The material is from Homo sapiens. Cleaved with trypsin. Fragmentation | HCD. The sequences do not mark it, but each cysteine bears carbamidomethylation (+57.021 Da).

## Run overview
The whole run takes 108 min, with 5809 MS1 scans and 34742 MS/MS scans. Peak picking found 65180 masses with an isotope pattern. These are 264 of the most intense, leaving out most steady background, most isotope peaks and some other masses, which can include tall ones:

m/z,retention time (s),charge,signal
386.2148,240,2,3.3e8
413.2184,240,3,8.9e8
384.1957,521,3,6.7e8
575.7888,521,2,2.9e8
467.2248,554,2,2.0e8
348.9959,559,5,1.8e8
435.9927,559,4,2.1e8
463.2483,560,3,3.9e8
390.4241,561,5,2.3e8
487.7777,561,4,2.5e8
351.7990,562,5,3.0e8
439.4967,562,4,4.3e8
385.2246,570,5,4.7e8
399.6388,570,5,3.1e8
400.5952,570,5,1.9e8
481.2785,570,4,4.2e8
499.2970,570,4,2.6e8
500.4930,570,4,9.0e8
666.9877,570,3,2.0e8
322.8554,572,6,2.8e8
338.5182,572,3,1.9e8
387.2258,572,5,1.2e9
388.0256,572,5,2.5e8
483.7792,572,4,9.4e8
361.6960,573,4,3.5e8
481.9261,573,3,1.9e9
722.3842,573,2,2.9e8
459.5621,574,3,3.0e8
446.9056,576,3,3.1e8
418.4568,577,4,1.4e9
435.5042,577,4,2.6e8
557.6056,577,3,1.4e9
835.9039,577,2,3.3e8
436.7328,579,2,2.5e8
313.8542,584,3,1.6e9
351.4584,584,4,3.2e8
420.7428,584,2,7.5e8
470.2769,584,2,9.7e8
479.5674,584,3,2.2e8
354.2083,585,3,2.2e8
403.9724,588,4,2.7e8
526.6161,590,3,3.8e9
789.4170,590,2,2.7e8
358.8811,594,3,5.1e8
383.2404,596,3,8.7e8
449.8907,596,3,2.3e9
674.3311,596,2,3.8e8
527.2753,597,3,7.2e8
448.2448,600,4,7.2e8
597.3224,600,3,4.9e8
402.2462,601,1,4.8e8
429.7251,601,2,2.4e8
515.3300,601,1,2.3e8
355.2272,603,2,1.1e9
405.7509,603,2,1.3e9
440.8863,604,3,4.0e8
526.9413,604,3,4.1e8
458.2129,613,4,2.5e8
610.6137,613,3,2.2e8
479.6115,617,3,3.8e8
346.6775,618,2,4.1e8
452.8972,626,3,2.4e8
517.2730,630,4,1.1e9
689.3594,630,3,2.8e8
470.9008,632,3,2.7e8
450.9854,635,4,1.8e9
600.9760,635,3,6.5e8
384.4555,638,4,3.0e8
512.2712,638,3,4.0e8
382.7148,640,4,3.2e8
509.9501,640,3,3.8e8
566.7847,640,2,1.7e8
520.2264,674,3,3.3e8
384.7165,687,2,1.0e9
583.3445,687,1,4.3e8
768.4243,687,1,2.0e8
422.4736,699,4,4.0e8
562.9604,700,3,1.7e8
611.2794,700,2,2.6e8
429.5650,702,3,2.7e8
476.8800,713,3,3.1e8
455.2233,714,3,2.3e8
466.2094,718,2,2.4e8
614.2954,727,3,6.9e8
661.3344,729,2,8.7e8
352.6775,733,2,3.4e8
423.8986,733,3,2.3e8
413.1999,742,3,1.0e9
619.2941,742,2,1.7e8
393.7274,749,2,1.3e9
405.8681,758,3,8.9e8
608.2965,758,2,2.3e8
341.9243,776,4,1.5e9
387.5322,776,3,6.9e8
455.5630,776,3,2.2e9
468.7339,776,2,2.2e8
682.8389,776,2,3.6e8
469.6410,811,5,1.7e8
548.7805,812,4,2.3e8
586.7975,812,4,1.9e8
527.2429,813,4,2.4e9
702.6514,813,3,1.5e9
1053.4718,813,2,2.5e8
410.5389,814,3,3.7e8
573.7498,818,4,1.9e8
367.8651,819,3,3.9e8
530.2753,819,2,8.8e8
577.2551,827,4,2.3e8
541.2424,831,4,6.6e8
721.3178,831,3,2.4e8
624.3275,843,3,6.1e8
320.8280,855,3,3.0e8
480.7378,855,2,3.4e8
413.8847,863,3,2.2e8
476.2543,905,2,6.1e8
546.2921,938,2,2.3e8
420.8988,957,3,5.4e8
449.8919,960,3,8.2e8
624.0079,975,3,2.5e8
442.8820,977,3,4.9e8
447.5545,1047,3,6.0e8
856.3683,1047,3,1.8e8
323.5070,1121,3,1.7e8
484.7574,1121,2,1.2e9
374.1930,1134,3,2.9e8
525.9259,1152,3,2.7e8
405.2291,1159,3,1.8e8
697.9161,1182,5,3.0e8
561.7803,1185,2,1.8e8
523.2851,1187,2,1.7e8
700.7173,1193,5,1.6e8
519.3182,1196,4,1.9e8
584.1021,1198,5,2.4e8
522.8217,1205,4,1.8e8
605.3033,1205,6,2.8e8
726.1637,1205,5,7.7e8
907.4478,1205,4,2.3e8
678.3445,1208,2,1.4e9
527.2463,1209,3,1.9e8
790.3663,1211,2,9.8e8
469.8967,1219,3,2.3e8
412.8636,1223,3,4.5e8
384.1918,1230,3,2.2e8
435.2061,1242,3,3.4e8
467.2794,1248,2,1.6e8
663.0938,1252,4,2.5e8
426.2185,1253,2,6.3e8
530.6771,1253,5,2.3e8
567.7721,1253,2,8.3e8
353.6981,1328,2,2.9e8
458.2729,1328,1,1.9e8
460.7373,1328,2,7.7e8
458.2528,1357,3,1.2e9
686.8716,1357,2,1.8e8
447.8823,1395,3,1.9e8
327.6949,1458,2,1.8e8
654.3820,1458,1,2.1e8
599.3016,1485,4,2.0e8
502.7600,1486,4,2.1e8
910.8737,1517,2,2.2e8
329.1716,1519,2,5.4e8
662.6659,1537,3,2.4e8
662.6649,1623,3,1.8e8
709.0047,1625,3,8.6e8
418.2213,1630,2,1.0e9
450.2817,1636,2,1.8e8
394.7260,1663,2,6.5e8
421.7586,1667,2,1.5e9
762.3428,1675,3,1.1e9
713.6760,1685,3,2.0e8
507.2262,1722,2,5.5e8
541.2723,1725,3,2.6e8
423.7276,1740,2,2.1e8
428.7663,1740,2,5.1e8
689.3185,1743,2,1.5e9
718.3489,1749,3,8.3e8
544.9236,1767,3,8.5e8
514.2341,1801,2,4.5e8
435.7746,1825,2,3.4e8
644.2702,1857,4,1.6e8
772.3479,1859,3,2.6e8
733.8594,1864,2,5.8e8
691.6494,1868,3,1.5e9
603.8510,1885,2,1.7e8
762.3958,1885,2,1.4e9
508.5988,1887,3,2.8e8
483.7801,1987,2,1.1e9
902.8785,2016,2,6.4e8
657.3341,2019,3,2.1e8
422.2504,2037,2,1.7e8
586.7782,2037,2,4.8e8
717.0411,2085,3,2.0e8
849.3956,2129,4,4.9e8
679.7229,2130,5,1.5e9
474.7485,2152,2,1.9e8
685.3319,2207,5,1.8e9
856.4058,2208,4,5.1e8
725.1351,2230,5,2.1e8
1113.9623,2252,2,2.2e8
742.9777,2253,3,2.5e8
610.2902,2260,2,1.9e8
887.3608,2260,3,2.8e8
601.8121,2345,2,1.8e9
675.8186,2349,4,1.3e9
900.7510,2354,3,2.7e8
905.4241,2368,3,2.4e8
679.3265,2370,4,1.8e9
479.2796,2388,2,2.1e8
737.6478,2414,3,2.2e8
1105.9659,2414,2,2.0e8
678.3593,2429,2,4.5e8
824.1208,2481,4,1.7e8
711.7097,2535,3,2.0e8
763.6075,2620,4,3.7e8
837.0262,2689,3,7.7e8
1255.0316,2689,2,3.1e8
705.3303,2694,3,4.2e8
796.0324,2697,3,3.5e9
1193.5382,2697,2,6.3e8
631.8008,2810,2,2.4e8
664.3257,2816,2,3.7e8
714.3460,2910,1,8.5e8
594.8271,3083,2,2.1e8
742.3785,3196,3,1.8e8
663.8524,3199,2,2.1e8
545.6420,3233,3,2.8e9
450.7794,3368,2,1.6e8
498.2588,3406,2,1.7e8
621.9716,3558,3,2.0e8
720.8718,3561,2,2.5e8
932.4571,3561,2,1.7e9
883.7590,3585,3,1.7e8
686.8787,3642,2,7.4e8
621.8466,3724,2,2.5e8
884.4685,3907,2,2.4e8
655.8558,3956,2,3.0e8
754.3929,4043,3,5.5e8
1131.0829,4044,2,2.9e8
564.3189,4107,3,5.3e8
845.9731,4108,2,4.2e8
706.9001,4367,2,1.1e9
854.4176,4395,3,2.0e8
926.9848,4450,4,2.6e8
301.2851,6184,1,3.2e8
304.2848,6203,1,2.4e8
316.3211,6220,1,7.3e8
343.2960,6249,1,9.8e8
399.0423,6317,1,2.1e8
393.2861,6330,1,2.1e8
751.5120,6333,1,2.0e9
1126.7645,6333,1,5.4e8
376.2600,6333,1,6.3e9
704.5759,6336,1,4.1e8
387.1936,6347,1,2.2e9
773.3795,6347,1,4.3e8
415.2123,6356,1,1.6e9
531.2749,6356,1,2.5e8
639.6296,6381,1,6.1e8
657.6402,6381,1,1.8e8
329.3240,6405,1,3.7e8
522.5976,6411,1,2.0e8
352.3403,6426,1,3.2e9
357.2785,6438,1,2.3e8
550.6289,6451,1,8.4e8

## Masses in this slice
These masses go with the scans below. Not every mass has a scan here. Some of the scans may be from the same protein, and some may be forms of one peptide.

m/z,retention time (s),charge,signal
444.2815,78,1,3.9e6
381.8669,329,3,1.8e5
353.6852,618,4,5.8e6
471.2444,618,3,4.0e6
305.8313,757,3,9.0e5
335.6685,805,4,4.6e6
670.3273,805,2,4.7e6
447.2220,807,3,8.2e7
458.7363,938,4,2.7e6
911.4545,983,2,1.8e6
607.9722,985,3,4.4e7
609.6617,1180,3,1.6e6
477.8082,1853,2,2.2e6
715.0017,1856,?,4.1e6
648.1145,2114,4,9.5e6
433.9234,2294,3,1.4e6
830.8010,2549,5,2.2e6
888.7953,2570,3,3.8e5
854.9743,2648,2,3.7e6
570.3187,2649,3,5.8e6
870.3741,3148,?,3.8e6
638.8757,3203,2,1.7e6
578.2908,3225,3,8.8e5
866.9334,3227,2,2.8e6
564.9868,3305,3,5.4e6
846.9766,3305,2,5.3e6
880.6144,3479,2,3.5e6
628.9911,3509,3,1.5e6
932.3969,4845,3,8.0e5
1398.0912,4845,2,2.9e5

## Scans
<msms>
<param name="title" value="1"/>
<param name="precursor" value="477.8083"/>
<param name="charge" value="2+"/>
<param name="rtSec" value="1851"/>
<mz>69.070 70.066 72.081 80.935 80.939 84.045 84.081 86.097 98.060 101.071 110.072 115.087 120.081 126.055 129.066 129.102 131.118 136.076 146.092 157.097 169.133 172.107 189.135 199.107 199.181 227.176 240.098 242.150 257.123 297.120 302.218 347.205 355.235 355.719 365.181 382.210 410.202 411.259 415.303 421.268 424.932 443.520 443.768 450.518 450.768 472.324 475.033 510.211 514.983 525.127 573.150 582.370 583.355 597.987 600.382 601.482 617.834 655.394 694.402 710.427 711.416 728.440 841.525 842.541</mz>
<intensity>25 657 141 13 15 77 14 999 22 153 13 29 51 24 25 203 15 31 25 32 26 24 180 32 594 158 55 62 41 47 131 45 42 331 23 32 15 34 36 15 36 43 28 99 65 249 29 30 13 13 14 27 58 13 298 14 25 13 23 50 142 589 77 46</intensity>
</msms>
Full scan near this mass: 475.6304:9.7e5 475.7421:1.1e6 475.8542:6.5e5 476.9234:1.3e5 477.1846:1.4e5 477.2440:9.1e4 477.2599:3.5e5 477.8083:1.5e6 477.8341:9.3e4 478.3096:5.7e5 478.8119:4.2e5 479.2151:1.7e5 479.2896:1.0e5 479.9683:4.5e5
Identified fragments:
86.097  immonium L/I
199.181  a2
728.440  y6
600.382  y5
472.324  y4
189.135  y1
227.176  b2
101.071  immonium Q
711.416  y6-NH3
302.218  y2
841.525  y7
84.045  immonium Q-NH3
242.150  IQ internal
583.355  y5-NH3
355.235  b3
257.123  QQ internal
415.303  y3
172.107  y1-NH3
421.268  y7++
Potential peptides:
1) IIQQGLIR(me) (confident)
Protein: Transcriptional repressor p66-alpha (GATAD2A, Q86YP4)

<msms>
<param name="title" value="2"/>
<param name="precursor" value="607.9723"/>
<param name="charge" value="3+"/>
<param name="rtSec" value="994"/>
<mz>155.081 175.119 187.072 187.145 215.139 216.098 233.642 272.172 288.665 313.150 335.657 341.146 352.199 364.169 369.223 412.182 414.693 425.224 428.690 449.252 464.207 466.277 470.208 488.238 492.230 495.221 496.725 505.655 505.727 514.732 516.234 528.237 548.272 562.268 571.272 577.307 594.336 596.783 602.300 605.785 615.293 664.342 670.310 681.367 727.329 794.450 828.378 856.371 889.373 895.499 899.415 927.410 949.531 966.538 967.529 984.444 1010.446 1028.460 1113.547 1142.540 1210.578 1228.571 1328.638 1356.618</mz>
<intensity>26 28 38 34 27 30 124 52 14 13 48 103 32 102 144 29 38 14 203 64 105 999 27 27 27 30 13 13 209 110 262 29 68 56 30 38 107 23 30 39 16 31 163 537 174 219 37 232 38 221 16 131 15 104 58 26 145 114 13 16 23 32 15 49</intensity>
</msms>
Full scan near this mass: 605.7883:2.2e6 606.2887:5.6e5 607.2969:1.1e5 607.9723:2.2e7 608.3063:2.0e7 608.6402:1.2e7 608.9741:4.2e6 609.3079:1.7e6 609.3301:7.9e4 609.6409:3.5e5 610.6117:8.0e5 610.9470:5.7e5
Identified fragments:
466.277  y4
681.367  y6
516.234  b5
856.371  b9
895.499  y8
794.450  y7
505.727  b11-H2O++
428.690  b9++
727.329  b8
670.310  b7
1010.446  b11-H2O
369.223  y3
927.410  b10
233.642  y4++
1028.460  b11
514.732  b11++
594.336  y5
464.207  b10++
966.538  y9
341.146  PGGE internal
364.169  b8++
449.252  y4-NH3
562.268  b12-H2O++
272.172  y2
335.657  b7++
605.785  b13-H2O++
187.072  GE internal
577.307  y5-NH3
828.378  a9
187.145  TL-CO internal
352.199  y3-NH3
1228.571  b13
664.342  y6-NH3
602.300  prec-NH3+++
216.098  SQ internal
571.272  b12++
412.182  PGGEA internal
175.119  y1
488.238  a5
215.139  TL internal
155.081  PG internal
899.415  a10
313.150  SQP internal
Potential peptides:
1) AR(me)GGCPGGEATLSQPPPR (confident)
Protein: Transcription factor BTF3 (BTF3, P20290)

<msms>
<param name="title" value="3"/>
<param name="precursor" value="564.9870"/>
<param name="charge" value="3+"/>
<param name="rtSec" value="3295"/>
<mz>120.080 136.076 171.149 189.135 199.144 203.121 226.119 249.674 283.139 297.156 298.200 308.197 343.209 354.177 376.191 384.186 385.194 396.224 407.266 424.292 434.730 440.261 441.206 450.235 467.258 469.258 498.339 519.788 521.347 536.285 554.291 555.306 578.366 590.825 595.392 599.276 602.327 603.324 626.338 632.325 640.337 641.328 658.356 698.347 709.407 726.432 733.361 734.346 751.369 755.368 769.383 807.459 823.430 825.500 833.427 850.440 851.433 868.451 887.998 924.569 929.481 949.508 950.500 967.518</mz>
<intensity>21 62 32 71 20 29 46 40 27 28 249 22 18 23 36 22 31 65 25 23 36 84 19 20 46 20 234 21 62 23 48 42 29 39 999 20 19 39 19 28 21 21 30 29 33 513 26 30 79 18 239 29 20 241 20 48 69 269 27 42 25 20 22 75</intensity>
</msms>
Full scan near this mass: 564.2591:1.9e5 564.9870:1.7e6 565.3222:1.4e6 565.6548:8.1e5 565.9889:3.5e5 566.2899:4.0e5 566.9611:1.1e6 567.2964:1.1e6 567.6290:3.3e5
Identified fragments:
595.392  y5
726.432  y6
868.451  b9
298.200  y5++
825.500  y7
769.383  b8
498.339  y4
751.369  b8-H2O
967.518  b10
189.135  y1
851.433  b9-NH3
396.224  b4
554.291  b6
850.440  b9-H2O
226.119  PQ internal
467.258  b5
924.569  y8
249.674  y4++
709.407  y6-NH3
171.149  VV-CO internal
578.366  y5-NH3
297.156  PQA internal
283.139  GPQ internal
407.266  PPLV internal
354.177  GPQA internal
536.285  b6-H2O
950.500  b10-NH3
384.186  PQAS internal
308.197  PPL internal
641.328  b7
450.235  b5-NH3
949.508  b10-H2O
599.276  PQASSQ internal
199.144  VV internal
Potential peptides:
1) LGPQASSQVVMPPLVR(me) (confident)
Protein: Transcriptional repressor p66-alpha (GATAD2A, Q86YP4)

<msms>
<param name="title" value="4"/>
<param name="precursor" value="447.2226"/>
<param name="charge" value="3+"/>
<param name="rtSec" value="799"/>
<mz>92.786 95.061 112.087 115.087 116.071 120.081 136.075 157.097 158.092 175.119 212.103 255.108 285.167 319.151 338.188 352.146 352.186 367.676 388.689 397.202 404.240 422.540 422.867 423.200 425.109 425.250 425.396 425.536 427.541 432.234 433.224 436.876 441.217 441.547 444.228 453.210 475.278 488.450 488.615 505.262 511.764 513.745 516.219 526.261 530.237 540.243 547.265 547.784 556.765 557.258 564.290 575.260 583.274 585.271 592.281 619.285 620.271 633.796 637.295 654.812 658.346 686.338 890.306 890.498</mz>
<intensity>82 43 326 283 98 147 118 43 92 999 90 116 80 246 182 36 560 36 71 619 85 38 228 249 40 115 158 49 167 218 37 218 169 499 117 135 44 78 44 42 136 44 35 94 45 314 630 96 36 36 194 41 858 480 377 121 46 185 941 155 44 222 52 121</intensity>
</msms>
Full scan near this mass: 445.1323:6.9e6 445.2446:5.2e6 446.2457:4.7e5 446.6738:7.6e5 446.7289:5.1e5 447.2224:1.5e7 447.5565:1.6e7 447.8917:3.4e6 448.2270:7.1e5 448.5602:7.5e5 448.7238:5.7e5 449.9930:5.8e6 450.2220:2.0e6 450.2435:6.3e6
Identified fragments:
175.119  y1
637.295  y5
583.274  b10++
547.265  b5
397.202  y6++
352.186  b6++
441.547  prec-NH3+++
585.271  y10++
112.087  immonium R-NH3
540.243  y4
319.151  y5++
686.338  b6-NH3
432.234  b4
441.217  prec-H2O+++
120.081  immonium F
453.210  y3
619.285  y5-H2O
136.075  immonium Y
444.228  b8++
158.092  y1-NH3
404.240  a4
285.167  b3
388.689  y6-NH3++
620.271  y5-NH3
530.237  b5-NH3
556.765  y9++
Potential peptides:
1) R(me)GGFDRPSYDR (confident)
Protein: YLP motif-containing protein 1 (YLPM1, P49750)

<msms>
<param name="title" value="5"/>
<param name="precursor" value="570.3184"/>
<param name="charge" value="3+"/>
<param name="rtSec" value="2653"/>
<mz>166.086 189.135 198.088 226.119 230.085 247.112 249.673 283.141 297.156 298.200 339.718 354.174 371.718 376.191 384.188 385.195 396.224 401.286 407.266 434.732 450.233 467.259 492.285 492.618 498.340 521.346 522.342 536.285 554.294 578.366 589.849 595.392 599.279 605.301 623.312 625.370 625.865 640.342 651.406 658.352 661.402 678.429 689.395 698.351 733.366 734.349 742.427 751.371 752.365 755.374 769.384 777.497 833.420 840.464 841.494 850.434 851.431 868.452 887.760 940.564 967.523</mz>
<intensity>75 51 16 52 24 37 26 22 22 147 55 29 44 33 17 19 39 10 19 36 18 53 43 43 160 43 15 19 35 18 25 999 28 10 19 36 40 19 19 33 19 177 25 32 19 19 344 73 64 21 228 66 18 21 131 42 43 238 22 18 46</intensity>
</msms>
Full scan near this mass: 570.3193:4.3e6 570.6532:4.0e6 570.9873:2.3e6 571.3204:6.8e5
Against scan 3, this peptide measures about 15.99 Da heavier. The peaks in common include that scan's b8, b9, b10, y1, y4, y4++, y5 and y5++. Moved by the same mass: scan 3's y6 to 742.427, y7 to 841.494, y8 to 940.564.
Identified fragments:
595.392  y5
742.427  y6
868.452  b9
769.384  b8
678.429  y6-CH4SO
498.340  y4
298.200  y5++
841.494  y7
751.371  b8-H2O
777.497  y7-CH4SO
339.718  y6-CH4SO++
467.259  b5
226.119  PQ internal
189.135  y1
967.523  b10
371.718  y6++
851.431  b9-NH3
850.434  b9-H2O
396.224  b4
247.112  VM(ox) internal
554.294  b6
599.279  PQASSQ internal
249.673  y4++
283.141  GPQ internal
297.156  PQA internal
536.285  b6-H2O
407.266  PPLV internal
623.312  b7-H2O
578.366  y5-NH3
940.564  y8
450.233  b5-NH3
384.188  PQAS internal
401.286  y3
Potential peptides:
1) LGPQASSQVVM(ox)PPLVR(me) (confident)
Protein: Transcriptional repressor p66-alpha (GATAD2A, Q86YP4)

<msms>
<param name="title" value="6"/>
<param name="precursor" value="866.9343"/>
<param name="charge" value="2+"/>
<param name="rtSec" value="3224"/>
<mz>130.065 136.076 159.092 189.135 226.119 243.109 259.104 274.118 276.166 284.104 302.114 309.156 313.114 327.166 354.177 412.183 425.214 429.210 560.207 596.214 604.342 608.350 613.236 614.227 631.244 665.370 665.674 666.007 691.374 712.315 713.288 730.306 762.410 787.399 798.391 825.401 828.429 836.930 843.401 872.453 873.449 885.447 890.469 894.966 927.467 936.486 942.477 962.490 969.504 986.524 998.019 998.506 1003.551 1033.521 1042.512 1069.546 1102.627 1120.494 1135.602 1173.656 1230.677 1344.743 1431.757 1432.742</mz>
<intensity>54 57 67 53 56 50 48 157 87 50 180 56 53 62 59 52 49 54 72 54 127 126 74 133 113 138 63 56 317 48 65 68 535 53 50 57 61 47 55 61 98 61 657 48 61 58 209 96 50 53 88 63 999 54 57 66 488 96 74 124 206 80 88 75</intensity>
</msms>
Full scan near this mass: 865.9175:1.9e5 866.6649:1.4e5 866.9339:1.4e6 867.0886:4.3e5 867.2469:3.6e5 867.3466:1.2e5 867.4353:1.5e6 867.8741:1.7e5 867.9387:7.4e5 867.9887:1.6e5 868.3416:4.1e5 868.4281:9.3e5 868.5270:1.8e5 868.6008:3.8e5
Identified fragments:
1003.551  y9
890.469  y8
762.410  y7
1102.627  y10
691.374  y6
1230.677  y12
302.114  b2
274.118  a2
614.227  b6-NH3
604.342  y5
1173.656  y11
631.244  b6
873.449  y8-NH3
1431.757  y14
276.166  y2
1344.743  y13
613.236  b6-H2O
560.207  b5
730.306  b7
159.092  immonium W
713.288  b7-NH3
872.453  y8-H2O
825.401  b8-H2O
843.401  b8
189.135  y1
986.524  y9-NH3
284.104  b2-H2O
243.109  NGA internal
259.104  SNG internal
712.315  b7-H2O
Potential peptides:
1) DWSNGAVLQASSQLSR(me) (confident)
Protein: Transcriptional repressor p66-alpha (GATAD2A, Q86YP4)

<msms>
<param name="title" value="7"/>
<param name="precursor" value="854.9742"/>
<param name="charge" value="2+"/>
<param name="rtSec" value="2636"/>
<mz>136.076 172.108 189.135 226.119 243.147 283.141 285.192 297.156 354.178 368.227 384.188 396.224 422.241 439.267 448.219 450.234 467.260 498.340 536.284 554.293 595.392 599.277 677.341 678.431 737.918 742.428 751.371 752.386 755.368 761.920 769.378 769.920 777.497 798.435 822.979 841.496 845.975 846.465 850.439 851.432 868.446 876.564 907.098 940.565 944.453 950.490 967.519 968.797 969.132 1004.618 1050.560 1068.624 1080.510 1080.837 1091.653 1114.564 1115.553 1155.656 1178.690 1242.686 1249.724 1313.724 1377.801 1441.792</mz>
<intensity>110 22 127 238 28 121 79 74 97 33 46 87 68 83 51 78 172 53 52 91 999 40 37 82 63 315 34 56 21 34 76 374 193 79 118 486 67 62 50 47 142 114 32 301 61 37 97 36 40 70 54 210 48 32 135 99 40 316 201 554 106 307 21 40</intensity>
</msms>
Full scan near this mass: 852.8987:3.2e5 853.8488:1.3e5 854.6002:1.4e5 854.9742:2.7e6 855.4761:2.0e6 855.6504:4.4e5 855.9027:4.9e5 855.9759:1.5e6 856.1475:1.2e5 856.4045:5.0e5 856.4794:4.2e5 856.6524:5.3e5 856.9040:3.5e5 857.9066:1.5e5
Same neutral mass as scan 5, at another charge and at about the same time. The peaks in common include scan 5's b9, b10, y1, y4, y5, y6, y7 and y8.
Identified fragments:
595.392  y5
1242.686  y11
841.496  y7
769.920  y14++
1155.656  y10
742.428  y6
1313.724  y12
940.565  y8
226.119  PQ internal
1068.624  y9
1178.690  y11-CH4SO
777.497  y7-CH4SO
467.260  b5
868.446  b9
1091.653  y10-CH4SO
189.135  y1
283.141  GPQ internal
822.979  prec-CH4SO++
876.564  y8-CH4SO
1249.724  y12-CH4SO
1114.564  b11
354.178  GPQA internal
967.519  b10
554.293  b6
396.224  b4
439.267  a5
678.431  y6-CH4SO
798.435  y15++
450.234  b5-NH3
769.378  b8
297.156  PQA internal
1004.618  y9-CH4SO
845.975  prec-H2O++
737.918  y14-CH4SO++
846.465  prec-NH3++
1050.560  b11-CH4SO
498.340  y4
536.284  b6-H2O
850.439  b9-H2O
851.432  b9-NH3
384.188  PQAS internal
599.277  PQASSQ internal
1441.792  y13
950.490  b10-NH3
751.371  b8-H2O
368.227  a4
172.108  y1-NH3
Potential peptides:
1) LGPQASSQVVM(ox)PPLVR(me) (confident)
Protein: Transcriptional repressor p66-alpha (GATAD2A, Q86YP4)

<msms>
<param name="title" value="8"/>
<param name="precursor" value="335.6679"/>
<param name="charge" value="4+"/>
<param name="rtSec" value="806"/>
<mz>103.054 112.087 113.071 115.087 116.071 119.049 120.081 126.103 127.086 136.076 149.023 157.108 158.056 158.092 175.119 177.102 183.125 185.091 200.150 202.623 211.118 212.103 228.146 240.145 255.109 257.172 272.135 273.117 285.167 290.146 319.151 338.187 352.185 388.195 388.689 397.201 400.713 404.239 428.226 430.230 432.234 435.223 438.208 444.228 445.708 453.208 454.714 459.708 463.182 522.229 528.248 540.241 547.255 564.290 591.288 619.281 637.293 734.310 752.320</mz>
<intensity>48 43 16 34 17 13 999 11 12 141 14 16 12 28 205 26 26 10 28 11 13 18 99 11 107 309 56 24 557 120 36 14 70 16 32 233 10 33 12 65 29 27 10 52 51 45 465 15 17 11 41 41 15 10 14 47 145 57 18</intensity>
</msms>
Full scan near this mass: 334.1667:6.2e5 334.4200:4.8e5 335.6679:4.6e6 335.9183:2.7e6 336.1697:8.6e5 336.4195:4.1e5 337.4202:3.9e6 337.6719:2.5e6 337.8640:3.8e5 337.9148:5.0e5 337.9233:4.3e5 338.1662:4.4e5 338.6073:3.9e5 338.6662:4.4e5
The same neutral mass as scan 4, at another charge and at about the same time. Recurring here: scan 4's b6++, b8++, y1, y3, y4, y5, y5++ and y6++.
Identified fragments:
120.081  immonium F
285.167  b3
454.714  y7++
257.172  a3
397.201  y6++
175.119  y1
637.293  y5
136.076  immonium Y
290.146  y2
228.146  b2
352.185  b6++
272.135  y2-H2O
444.228  b8++
445.708  y7-H2O++
619.281  y5-H2O
453.208  y3
112.087  immonium R-NH3
540.241  y4
528.248  y8++
319.151  y5++
404.239  a4
388.689  y6-NH3++
432.234  b4
158.092  y1-NH3
200.150  a2
435.223  b8-H2O++
273.117  y2-NH3
463.182  PSYD internal
157.108  y1-H2O
388.195  y6-H2O++
211.118  b2-NH3
522.229  y4-H2O
185.091  PS internal
400.713  b7++
Potential peptides:
1) R(me)GGFDRPSYDR (confident)
Protein: YLP motif-containing protein 1 (YLPM1, P49750)

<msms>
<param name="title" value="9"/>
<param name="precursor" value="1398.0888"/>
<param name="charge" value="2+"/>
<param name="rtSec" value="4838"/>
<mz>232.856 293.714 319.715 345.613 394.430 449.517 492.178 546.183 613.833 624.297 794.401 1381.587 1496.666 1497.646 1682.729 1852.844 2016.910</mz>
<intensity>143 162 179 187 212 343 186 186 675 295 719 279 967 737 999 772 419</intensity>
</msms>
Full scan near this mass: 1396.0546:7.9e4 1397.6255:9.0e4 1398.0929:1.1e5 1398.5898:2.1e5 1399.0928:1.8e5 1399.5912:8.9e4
Identified fragments:
1682.729  y14
1496.666  y13
1852.844  y16
794.401  y7
624.297  y5
546.183  b4
Potential peptides:
1) WDEDSFYGLWDTNDEQGLNSEFK (probable)
Protein: YLP motif-containing protein 1 (YLPM1, P49750)

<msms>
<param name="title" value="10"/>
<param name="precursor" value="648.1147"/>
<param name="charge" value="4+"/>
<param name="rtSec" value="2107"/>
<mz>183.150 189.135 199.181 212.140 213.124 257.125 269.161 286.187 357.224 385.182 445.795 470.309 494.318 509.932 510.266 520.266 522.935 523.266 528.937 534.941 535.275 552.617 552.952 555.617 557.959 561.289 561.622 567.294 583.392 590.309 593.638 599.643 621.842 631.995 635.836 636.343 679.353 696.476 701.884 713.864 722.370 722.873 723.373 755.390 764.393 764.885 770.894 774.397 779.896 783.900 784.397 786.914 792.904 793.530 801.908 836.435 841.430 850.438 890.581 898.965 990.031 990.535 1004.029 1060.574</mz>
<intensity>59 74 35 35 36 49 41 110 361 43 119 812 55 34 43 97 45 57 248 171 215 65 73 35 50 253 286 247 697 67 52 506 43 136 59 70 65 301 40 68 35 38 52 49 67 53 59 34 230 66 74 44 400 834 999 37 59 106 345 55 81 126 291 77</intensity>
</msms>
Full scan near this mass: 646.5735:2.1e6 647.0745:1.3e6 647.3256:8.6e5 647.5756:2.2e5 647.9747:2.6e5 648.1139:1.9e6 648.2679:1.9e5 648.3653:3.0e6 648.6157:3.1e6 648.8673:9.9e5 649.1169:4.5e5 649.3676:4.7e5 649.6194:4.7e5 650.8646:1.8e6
Identified fragments:
801.908  b15++
793.530  y7
470.309  y4
583.392  y5
599.643  b17+++
792.904  b15-H2O++
357.224  y3
890.581  y8
696.476  y6
1004.029  b19++
567.294  b16+++
535.275  b15+++ iso1
534.941  b15+++
631.995  b18+++
445.795  y8++
286.187  y2
850.438  b16++
1060.574  b20++
189.135  y1
636.343  b11++ iso1
713.864  b13-H2O++
764.393  b14-H2O++
679.353  b12++
635.836  b11++
841.430  b16-H2O++
494.318  y9++
898.965  b17++
764.885  b14-NH3++
723.373  b13++ iso1
257.125  b3
385.182  b4
269.161  y2-NH3
722.873  b13++
Potential peptides:
1) GAQQIHSIR(me)QHSSTGPPPLLLAPR(me) (likely)
Protein: Transcriptional repressor p66-alpha (GATAD2A, Q86YP4), if the peptide is right

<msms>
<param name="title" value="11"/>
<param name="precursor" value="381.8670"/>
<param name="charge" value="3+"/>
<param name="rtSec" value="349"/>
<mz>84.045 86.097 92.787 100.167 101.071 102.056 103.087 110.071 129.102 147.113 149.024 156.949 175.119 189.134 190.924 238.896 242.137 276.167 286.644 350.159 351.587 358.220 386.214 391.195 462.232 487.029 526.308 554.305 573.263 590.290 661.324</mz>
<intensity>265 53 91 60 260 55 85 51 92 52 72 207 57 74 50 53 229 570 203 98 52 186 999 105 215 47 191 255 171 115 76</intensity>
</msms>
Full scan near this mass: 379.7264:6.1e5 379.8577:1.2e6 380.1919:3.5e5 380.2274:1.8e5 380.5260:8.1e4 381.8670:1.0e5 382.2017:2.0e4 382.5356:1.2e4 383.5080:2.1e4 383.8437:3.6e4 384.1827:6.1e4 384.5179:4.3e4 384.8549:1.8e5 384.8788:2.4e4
Identified fragments:
386.214  b4
276.167  y2
84.045  immonium Q-NH3
101.071  immonium Q
554.305  b6
242.137  b5++
462.232  y4
286.644  y5-H2O++
526.308  a6
358.220  a4
573.263  y5-NH3
590.290  y5
391.195  y3
661.324  y6
189.134  y1
Potential peptides:
1) RTGAPAQADSR(me) (confident)
Protein: Transcription factor BTF3 (BTF3, P20290)

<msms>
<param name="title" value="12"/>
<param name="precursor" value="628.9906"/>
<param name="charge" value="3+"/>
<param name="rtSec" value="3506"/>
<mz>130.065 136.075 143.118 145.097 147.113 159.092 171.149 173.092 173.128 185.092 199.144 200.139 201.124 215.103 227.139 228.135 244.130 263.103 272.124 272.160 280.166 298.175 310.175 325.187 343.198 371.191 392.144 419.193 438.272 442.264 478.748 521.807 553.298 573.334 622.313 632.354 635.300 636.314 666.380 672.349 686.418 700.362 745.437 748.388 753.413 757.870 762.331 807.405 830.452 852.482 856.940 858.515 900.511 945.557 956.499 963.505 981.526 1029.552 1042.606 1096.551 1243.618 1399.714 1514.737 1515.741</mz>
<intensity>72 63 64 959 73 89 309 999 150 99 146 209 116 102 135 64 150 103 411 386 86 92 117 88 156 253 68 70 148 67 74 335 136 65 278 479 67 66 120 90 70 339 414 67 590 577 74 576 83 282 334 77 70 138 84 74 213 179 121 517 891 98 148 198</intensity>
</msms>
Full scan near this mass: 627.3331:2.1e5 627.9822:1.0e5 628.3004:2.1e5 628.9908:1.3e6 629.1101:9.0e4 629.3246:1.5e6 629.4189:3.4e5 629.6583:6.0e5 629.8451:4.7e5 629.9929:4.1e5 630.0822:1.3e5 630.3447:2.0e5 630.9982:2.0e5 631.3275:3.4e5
Identified fragments: no assignments
Potential peptides: unassigned

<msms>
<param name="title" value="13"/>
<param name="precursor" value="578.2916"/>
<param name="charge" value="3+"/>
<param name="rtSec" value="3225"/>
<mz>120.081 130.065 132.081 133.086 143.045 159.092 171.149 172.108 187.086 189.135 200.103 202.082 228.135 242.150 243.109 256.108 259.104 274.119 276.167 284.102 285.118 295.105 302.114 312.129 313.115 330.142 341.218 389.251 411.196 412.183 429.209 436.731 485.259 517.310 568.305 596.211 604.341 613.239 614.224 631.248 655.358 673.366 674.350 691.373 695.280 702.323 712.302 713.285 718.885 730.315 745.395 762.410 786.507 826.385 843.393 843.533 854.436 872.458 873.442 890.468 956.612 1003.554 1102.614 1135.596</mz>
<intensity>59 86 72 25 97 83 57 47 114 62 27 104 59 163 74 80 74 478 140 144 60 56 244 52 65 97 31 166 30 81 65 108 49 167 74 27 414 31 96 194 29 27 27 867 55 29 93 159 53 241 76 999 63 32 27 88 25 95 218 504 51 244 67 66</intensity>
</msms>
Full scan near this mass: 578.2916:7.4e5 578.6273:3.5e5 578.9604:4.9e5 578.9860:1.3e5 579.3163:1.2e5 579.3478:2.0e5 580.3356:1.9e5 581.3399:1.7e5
The same neutral mass as scan 6, in a different charge state and at about the same time. The peaks in common include that scan's y1, y2, y5, y6, y7, y8, y9 and y10.
Identified fragments:
762.410  y7
691.373  y6
890.468  y8
274.119  a2
604.341  y5
302.114  b2
1003.554  y9
730.315  b7
873.442  y8-NH3
631.248  b6
517.310  y4
389.251  y3
242.150  LQ internal
713.285  b7-NH3
284.102  b2-H2O
276.167  y2
436.731  y8-H2O++
202.082  SN internal
330.142  SNGA internal
614.224  b6-NH3
872.458  y8-H2O
712.302  b7-H2O
159.092  immonium W
259.104  SNG internal
243.109  NGA internal
1102.614  y10
189.135  y1
228.135  GAV internal
172.108  y1-NH3
341.218  VLQ internal
613.239  b6-H2O
702.323  a7
843.393  b8
673.366  y6-H2O
674.350  y6-NH3
200.103  QA internal
Potential peptides:
1) DWSNGAVLQASSQLSR(me) (confident)
Protein: Transcriptional repressor p66-alpha (GATAD2A, Q86YP4)

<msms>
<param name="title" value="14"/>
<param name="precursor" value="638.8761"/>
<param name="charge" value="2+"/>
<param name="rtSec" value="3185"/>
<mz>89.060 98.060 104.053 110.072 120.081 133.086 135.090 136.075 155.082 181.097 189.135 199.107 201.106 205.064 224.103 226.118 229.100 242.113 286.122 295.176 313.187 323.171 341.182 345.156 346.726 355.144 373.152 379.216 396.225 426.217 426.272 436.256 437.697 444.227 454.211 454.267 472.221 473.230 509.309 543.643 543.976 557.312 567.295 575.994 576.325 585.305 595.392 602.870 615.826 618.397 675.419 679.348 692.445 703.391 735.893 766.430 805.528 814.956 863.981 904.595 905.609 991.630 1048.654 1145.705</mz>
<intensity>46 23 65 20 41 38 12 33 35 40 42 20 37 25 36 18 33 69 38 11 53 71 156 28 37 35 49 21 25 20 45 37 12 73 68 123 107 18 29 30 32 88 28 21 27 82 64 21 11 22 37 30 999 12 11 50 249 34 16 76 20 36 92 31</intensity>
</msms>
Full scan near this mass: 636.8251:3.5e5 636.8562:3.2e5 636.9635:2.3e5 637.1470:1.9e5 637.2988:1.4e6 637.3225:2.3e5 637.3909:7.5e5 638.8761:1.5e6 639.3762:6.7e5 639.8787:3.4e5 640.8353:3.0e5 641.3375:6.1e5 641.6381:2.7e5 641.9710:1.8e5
Identified fragments:
692.445  y6
805.528  y7
341.182  PGSV internal
454.267  PGSVI internal
472.221  b5
1048.654  y10
557.312  a6
585.305  b6
904.595  y8
444.227  a5
242.113  PGS internal
454.211  b5-H2O
104.053  immonium M
595.392  y5
373.152  b4
189.135  y1
286.122  b3
675.419  y6-NH3
346.726  y6++
201.106  a2
991.630  y9
224.103  PGS-H2O internal
155.082  PG internal
355.144  b4-H2O
229.100  b2
1145.705  y11
345.156  a4
567.295  b6-H2O
Potential peptides:
1) MPGSVIPPPLVR(me) (confident)
Protein: Transcriptional repressor p66-alpha (GATAD2A, Q86YP4)

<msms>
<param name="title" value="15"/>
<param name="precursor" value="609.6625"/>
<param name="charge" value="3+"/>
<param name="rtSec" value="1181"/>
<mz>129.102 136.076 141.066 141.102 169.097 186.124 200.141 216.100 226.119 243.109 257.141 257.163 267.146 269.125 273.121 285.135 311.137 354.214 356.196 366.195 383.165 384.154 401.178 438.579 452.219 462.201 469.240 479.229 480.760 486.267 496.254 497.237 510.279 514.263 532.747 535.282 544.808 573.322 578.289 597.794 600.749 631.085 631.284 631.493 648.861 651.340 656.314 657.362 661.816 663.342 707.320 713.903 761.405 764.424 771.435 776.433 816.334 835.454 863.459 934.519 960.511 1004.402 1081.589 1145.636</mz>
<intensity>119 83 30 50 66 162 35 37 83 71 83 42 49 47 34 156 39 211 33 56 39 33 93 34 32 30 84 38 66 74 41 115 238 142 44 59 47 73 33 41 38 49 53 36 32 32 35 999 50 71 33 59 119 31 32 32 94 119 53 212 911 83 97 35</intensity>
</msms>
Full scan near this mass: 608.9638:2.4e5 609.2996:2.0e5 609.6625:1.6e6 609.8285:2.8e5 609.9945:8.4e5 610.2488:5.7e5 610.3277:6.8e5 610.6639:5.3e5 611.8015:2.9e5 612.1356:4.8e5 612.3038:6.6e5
Identified fragments:
657.362  y13++
960.511  y9
354.214  PAGK internal
186.124  GK internal
514.263  b5
497.237  b5-NH3
401.178  b4
226.119  PAG internal
486.267  a5
573.322  y11++
243.109  QN internal
663.342  y6
169.097  PA internal
480.760  y9++
535.282  y5
713.903  y14++
863.459  y8
141.102  PA-CO internal
544.808  y10++
269.125  b3-H2O
257.163  AGK internal
496.254  b5-H2O
383.165  b4-H2O
1145.636  y11
384.154  b4-NH3
356.196  QNI internal
776.433  y7
141.066  b2-H2O
Potential peptides:
1) GTQNIPAGKPSLQTSSAR(me) (confident)
Protein: Transcriptional repressor p66-alpha (GATAD2A, Q86YP4)

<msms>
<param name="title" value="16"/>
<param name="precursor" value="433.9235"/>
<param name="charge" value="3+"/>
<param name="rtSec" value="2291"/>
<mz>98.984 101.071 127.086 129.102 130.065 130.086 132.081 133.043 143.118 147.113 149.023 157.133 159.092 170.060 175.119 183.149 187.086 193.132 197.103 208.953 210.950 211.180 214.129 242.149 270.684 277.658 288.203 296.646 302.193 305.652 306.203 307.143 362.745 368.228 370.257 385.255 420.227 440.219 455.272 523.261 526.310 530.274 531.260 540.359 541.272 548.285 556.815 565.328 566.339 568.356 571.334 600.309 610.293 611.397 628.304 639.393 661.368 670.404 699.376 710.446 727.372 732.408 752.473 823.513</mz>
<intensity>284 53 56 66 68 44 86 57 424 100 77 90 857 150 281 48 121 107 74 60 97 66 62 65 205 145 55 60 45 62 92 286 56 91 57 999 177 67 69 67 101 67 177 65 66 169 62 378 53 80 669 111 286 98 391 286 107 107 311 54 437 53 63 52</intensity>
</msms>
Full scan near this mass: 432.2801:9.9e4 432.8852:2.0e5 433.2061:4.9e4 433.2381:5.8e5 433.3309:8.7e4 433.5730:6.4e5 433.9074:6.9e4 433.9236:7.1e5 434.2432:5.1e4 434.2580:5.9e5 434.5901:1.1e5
Identified fragments:
143.118  a2
565.328  y10++
307.143  y2
639.393  b7
420.227  y3
531.260  y4-NH3
548.285  y4
661.368  y5
147.113  y1
611.397  a7
368.228  b8-NH3++
568.356  b6
455.272  b5
530.274  y4-H2O
129.102  y1-H2O
242.149  GIA internal
540.359  a6
752.473  b8
556.815  y10-NH3++
133.043  immonium C(cam)
732.408  y6
101.071  immonium Q
130.086  y1-NH3
Potential peptides:
1) GIGR(me)GIALQLCK (confident)
Protein: Dehydrogenase/reductase SDR family member 1 (DHRS1, Q96LJ7)
Probably co-isolated: GRPETSVWPLR, 3+, precursor 433.24. Ions: y1 175.119, b2 214.129, y2 288.203, y3 385.255, b5 541.272, y4 571.334, b6 628.304, y5 670.404, b7 727.372

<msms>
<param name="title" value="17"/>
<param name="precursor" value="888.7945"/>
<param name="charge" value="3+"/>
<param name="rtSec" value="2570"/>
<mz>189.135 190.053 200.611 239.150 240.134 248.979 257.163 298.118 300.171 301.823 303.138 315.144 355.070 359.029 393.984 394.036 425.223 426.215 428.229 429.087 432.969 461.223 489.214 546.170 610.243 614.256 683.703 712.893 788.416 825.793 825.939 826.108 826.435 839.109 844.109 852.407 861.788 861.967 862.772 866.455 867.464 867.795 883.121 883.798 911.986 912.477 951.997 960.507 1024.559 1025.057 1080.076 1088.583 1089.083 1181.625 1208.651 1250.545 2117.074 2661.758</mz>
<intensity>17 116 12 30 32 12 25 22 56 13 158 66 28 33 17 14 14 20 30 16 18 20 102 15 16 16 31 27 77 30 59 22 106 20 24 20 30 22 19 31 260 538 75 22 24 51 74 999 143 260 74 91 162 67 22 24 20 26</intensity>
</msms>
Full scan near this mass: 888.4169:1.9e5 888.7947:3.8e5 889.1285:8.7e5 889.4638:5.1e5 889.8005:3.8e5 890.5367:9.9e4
Identified fragments:
960.507  y18++
867.795  prec-CH4SO+++ iso1
867.464  prec-CH4SO+++
1025.057  y19++ iso1
1089.083  y20++ iso1
303.138  b2
1024.559  y19++
190.053  b1
826.435  y15++ iso1
489.214  b3
1088.583  y20++
883.121  prec-NH3+++
1080.076  y20-NH3++
951.997  y18-NH3++
1181.625  y21++
315.144  WQ internal
825.939  y15++
300.171  LW internal
240.134  APA internal
428.229  LWQ internal
712.893  y13++
257.163  y2-NH3
911.986  y17++
1208.651  y11-NH3
461.223  a3
Potential peptides:
1) (ac)-M(ox)LWQKPTAPEQAPAPAR(me)PYQGVR (possible)
2) (ac)-M(ox)LWQKPTAPEQAPAPARPYQGVR(me) (possible)
Protein: POU domain class 2-associating factor 1 (POU2AF1, Q16633)

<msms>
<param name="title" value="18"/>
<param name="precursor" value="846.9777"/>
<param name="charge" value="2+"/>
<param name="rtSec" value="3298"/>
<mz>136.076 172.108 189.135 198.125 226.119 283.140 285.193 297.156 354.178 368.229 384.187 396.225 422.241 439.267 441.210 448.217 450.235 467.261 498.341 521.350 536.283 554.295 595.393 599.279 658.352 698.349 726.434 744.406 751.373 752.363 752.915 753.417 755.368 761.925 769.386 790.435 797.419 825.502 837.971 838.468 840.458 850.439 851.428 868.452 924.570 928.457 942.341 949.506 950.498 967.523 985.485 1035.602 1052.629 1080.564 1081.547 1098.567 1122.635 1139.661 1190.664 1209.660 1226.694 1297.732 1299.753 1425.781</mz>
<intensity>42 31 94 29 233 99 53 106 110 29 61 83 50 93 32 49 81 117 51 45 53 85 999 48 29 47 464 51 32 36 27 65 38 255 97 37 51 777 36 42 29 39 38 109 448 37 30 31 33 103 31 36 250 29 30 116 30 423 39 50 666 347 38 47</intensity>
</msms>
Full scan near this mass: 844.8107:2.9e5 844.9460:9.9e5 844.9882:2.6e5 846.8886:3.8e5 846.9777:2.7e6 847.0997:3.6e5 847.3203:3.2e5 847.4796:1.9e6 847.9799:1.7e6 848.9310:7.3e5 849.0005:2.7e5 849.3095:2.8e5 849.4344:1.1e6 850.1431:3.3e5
Same neutral mass as scan 3, at another charge and at about the same time. Recurring here: scan 3's b9, b10, y1, y4, y5, y6, y7 and y8.
Identified fragments:
595.393  y5
825.502  y7
1226.694  y11
726.434  y6
924.570  y8
1139.661  y10
1297.732  y12
761.925  y14++
1052.629  y9
226.119  PQ internal
467.261  b5
1098.567  b11
354.178  GPQA internal
868.452  b9
297.156  PQA internal
967.523  b10
283.140  GPQ internal
769.386  b8
189.135  y1
439.267  a5
554.295  b6
396.225  b4
450.235  b5-NH3
753.417  y14-NH3++
384.187  PQAS internal
536.283  b6-H2O
498.341  y4
1209.660  y11-NH3
599.279  PQASSQ internal
1425.781  y13
838.468  prec-NH3++
850.439  b9-H2O
851.428  b9-NH3
790.435  y15++
752.363  b8-NH3
837.971  prec-H2O++
1035.602  y9-NH3
950.498  b10-NH3
751.373  b8-H2O
949.506  b10-H2O
172.108  y1-NH3
1122.635  y10-NH3
198.125  PQ-CO internal
368.229  a4
840.458  a9
752.915  y14-H2O++
Potential peptides:
1) LGPQASSQVVMPPLVR(me) (confident)
Protein: Transcriptional repressor p66-alpha (GATAD2A, Q86YP4)

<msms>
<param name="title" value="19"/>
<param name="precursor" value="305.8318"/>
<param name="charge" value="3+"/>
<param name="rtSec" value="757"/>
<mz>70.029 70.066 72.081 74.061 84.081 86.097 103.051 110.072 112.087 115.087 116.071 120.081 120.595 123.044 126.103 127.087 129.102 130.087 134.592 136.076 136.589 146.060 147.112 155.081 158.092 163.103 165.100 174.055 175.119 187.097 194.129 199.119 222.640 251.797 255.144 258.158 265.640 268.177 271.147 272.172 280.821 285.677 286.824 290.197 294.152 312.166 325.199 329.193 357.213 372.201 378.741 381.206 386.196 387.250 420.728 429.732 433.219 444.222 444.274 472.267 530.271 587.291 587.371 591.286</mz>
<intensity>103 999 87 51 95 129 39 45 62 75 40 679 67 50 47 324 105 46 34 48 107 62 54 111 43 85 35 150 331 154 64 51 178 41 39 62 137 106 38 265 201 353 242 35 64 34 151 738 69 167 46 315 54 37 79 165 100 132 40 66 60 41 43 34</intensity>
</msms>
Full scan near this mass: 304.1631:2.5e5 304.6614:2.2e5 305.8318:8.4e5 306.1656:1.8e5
Identified fragments:
70.066  immonium P
329.193  y3
120.081  immonium F
175.119  y1
127.087  a2
381.206  y6++
272.172  y2
286.824  y7+++
372.201  y6-H2O++
429.732  y7++
325.199  b3
444.222  y4
155.081  b2
136.589  y2++
268.177  PR(me) internal
433.219  R(me)FD internal
163.103  b3++
420.728  y7-H2O++
472.267  b4
294.152  b5++
112.087  immonium R-NH3
530.271  PR(me)FD internal
158.092  y1-NH3
587.291  b5
444.274  a4
255.144  y2-NH3
165.100  y3++
591.286  y5
312.166  y3-NH3
Potential peptides:
1) GPR(me)FDGPR (confident)
Protein: YLP motif-containing protein 1 (YLPM1, P49750)

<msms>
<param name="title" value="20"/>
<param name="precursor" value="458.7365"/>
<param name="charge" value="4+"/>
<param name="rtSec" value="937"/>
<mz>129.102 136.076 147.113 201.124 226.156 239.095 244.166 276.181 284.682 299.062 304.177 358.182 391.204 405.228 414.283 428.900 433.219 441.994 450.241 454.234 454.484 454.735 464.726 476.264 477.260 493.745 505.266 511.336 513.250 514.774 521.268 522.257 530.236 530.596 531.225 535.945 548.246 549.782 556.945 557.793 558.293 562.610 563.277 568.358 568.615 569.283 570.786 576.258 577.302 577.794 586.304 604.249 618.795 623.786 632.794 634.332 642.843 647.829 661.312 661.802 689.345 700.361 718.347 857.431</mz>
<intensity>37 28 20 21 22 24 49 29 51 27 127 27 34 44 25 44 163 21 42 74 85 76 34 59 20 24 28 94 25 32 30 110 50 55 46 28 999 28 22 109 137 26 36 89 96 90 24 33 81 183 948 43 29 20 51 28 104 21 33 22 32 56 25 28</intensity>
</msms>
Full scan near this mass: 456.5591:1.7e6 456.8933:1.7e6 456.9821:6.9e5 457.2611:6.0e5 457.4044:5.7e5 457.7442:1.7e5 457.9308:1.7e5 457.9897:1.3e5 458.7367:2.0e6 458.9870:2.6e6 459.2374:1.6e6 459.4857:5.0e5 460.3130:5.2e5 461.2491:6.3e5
Identified fragments:
548.246  b4
586.304  y10++
577.794  y10-NH3++
433.219  b3
558.293  y9++ iso1
304.177  b2
557.793  y9++
642.843  y11++
511.336  y4
568.358  y5
454.484  prec-NH3++++
577.302  y10-H2O++
454.735  prec-NH3++++ iso1
454.234  prec-H2O++++
700.361  y12++
632.794  b10++
284.682  y5++
530.236  b4-H2O
244.166  y2
531.225  b4-NH3
428.900  y11+++
405.228  a3
129.102  y1-H2O
391.204  y10+++
276.181  a2
634.332  y11-NH3++
857.431  y7
562.610  b14+++
718.347  b6
414.283  y3
226.156  y2-H2O
623.786  b10-H2O++
147.113  y1
Potential peptides:
1) RFEDLGSR(me)CEGPR(me)PK (probable)
Protein: YLP motif-containing protein 1 (YLPM1, P49750)

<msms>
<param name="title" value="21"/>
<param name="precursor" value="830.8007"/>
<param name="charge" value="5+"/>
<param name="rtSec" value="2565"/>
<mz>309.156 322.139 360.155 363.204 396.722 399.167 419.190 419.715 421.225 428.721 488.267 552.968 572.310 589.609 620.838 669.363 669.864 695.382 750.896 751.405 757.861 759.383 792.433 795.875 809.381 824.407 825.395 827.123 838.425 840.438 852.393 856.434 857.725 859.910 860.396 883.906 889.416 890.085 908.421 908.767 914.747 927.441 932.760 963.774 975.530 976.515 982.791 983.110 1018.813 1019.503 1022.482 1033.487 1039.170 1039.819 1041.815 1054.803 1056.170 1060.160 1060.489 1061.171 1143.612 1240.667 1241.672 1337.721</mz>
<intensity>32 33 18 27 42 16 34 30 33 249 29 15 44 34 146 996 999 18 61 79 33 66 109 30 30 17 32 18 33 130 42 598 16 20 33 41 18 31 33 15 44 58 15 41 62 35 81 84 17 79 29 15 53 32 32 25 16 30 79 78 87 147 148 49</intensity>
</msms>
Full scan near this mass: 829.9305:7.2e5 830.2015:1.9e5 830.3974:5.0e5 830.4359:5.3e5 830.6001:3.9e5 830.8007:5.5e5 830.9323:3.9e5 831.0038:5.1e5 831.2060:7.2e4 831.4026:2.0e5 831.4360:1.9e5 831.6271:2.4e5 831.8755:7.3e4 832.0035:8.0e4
Identified fragments: no assignments
Potential peptides: not identified

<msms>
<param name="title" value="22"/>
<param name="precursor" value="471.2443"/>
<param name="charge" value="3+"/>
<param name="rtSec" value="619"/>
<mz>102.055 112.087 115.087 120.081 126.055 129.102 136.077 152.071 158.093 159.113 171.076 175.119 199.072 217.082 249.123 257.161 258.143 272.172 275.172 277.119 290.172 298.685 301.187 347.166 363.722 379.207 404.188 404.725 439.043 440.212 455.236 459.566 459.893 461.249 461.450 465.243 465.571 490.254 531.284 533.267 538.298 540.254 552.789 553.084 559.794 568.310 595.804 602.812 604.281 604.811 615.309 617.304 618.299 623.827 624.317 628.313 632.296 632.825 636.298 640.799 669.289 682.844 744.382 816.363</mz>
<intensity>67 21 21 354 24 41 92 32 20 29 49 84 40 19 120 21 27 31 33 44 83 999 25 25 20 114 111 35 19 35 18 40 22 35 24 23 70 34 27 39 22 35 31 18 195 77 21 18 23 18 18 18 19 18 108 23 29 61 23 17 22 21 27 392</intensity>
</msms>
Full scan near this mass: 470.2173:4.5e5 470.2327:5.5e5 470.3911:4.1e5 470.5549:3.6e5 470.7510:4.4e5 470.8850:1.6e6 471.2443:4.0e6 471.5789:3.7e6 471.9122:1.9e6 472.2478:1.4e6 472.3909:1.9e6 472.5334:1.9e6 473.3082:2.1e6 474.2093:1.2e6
Identified fragments:
298.685  y5++
816.363  b7
120.081  immonium F
559.794  y10-NH3++
249.123  a2
379.207  y10+++
624.317  y11-NH3++
175.119  y1
290.172  y5-NH3++
568.310  y10++
465.571  prec-NH3+++
102.055  immonium E
632.825  y11++
277.119  b2
404.725  y7++
272.172  y2
531.284  y9-NH3++
604.281  b5
465.243  prec-H2O+++
112.087  immonium R-NH3
158.093  y1-NH3
623.827  y11-H2O++
Potential peptides:
1) FEGNRPDGPR(me)PR (confident)
Protein: YLP motif-containing protein 1 (YLPM1, P49750)

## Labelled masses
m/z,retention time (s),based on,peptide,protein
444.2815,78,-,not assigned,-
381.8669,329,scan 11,RTGAPAQADSR(me),BTF3
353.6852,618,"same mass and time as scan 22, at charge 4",FEGNRPDGPR(me)PR,YLPM1
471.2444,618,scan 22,FEGNRPDGPR(me)PR,YLPM1
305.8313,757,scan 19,GPR(me)FDGPR,YLPM1
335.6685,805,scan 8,R(me)GGFDRPSYDR,YLPM1
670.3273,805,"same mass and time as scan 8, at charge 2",R(me)GGFDRPSYDR,YLPM1
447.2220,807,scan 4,R(me)GGFDRPSYDR,YLPM1
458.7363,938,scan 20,RFEDLGSR(me)CEGPR(me)PK,YLPM1
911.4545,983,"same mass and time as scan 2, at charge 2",AR(me)GGCPGGEATLSQPPPR,BTF3
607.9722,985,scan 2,AR(me)GGCPGGEATLSQPPPR,BTF3
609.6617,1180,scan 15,GTQNIPAGKPSLQTSSAR(me),GATAD2A
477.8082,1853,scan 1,IIQQGLIR(me),GATAD2A
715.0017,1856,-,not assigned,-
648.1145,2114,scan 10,GAQQIHSIR(me)QHSSTGPPPLLLAPR(me) (uncertain),"GATAD2A, if the peptide is right"
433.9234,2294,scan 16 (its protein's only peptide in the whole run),GIGR(me)GIALQLCK,DHRS1 (rests on one peptide)
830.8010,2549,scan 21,not assigned,-
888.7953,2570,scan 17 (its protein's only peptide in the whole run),(ac)-M(ox)LWQKPTAPEQAPAPAR(me)PYQGVR (site uncertain),POU2AF1 (rests on one peptide)
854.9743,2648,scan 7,LGPQASSQVVM(ox)PPLVR(me),GATAD2A
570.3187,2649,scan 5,LGPQASSQVVM(ox)PPLVR(me),GATAD2A
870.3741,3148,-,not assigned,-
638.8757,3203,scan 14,MPGSVIPPPLVR(me),GATAD2A
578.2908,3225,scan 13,DWSNGAVLQASSQLSR(me),GATAD2A
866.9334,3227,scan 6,DWSNGAVLQASSQLSR(me),GATAD2A
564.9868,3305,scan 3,LGPQASSQVVMPPLVR(me),GATAD2A
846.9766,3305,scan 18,LGPQASSQVVMPPLVR(me),GATAD2A
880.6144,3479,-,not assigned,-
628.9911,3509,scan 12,not assigned,-
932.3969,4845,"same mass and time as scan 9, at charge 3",WDEDSFYGLWDTNDEQGLNSEFK,YLPM1
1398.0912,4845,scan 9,WDEDSFYGLWDTNDEQGLNSEFK,YLPM1

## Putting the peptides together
- Scans 1, 3, 5, 6, 7, 13, 14, 15 and 18: 5 peptides of Transcriptional repressor p66-alpha (GATAD2A, Q86YP4). These scans cover residues 196-225, 234-249, 286-293 and 517-532 of its 633 residues. Scan 10 may belong here too.
- Scans 2 and 11: 2 peptides of Transcription factor BTF3 (BTF3, P20290). These scans cover residues 3-13 and 18-35 of its 206 residues.
- Scans 4, 8, 9, 19, 20 and 22: 5 peptides of YLP motif-containing protein 1 (YLPM1, P49750). These scans cover residues 759-781, 785-796, 1574-1596 and 1758-1768 of its 2146 residues.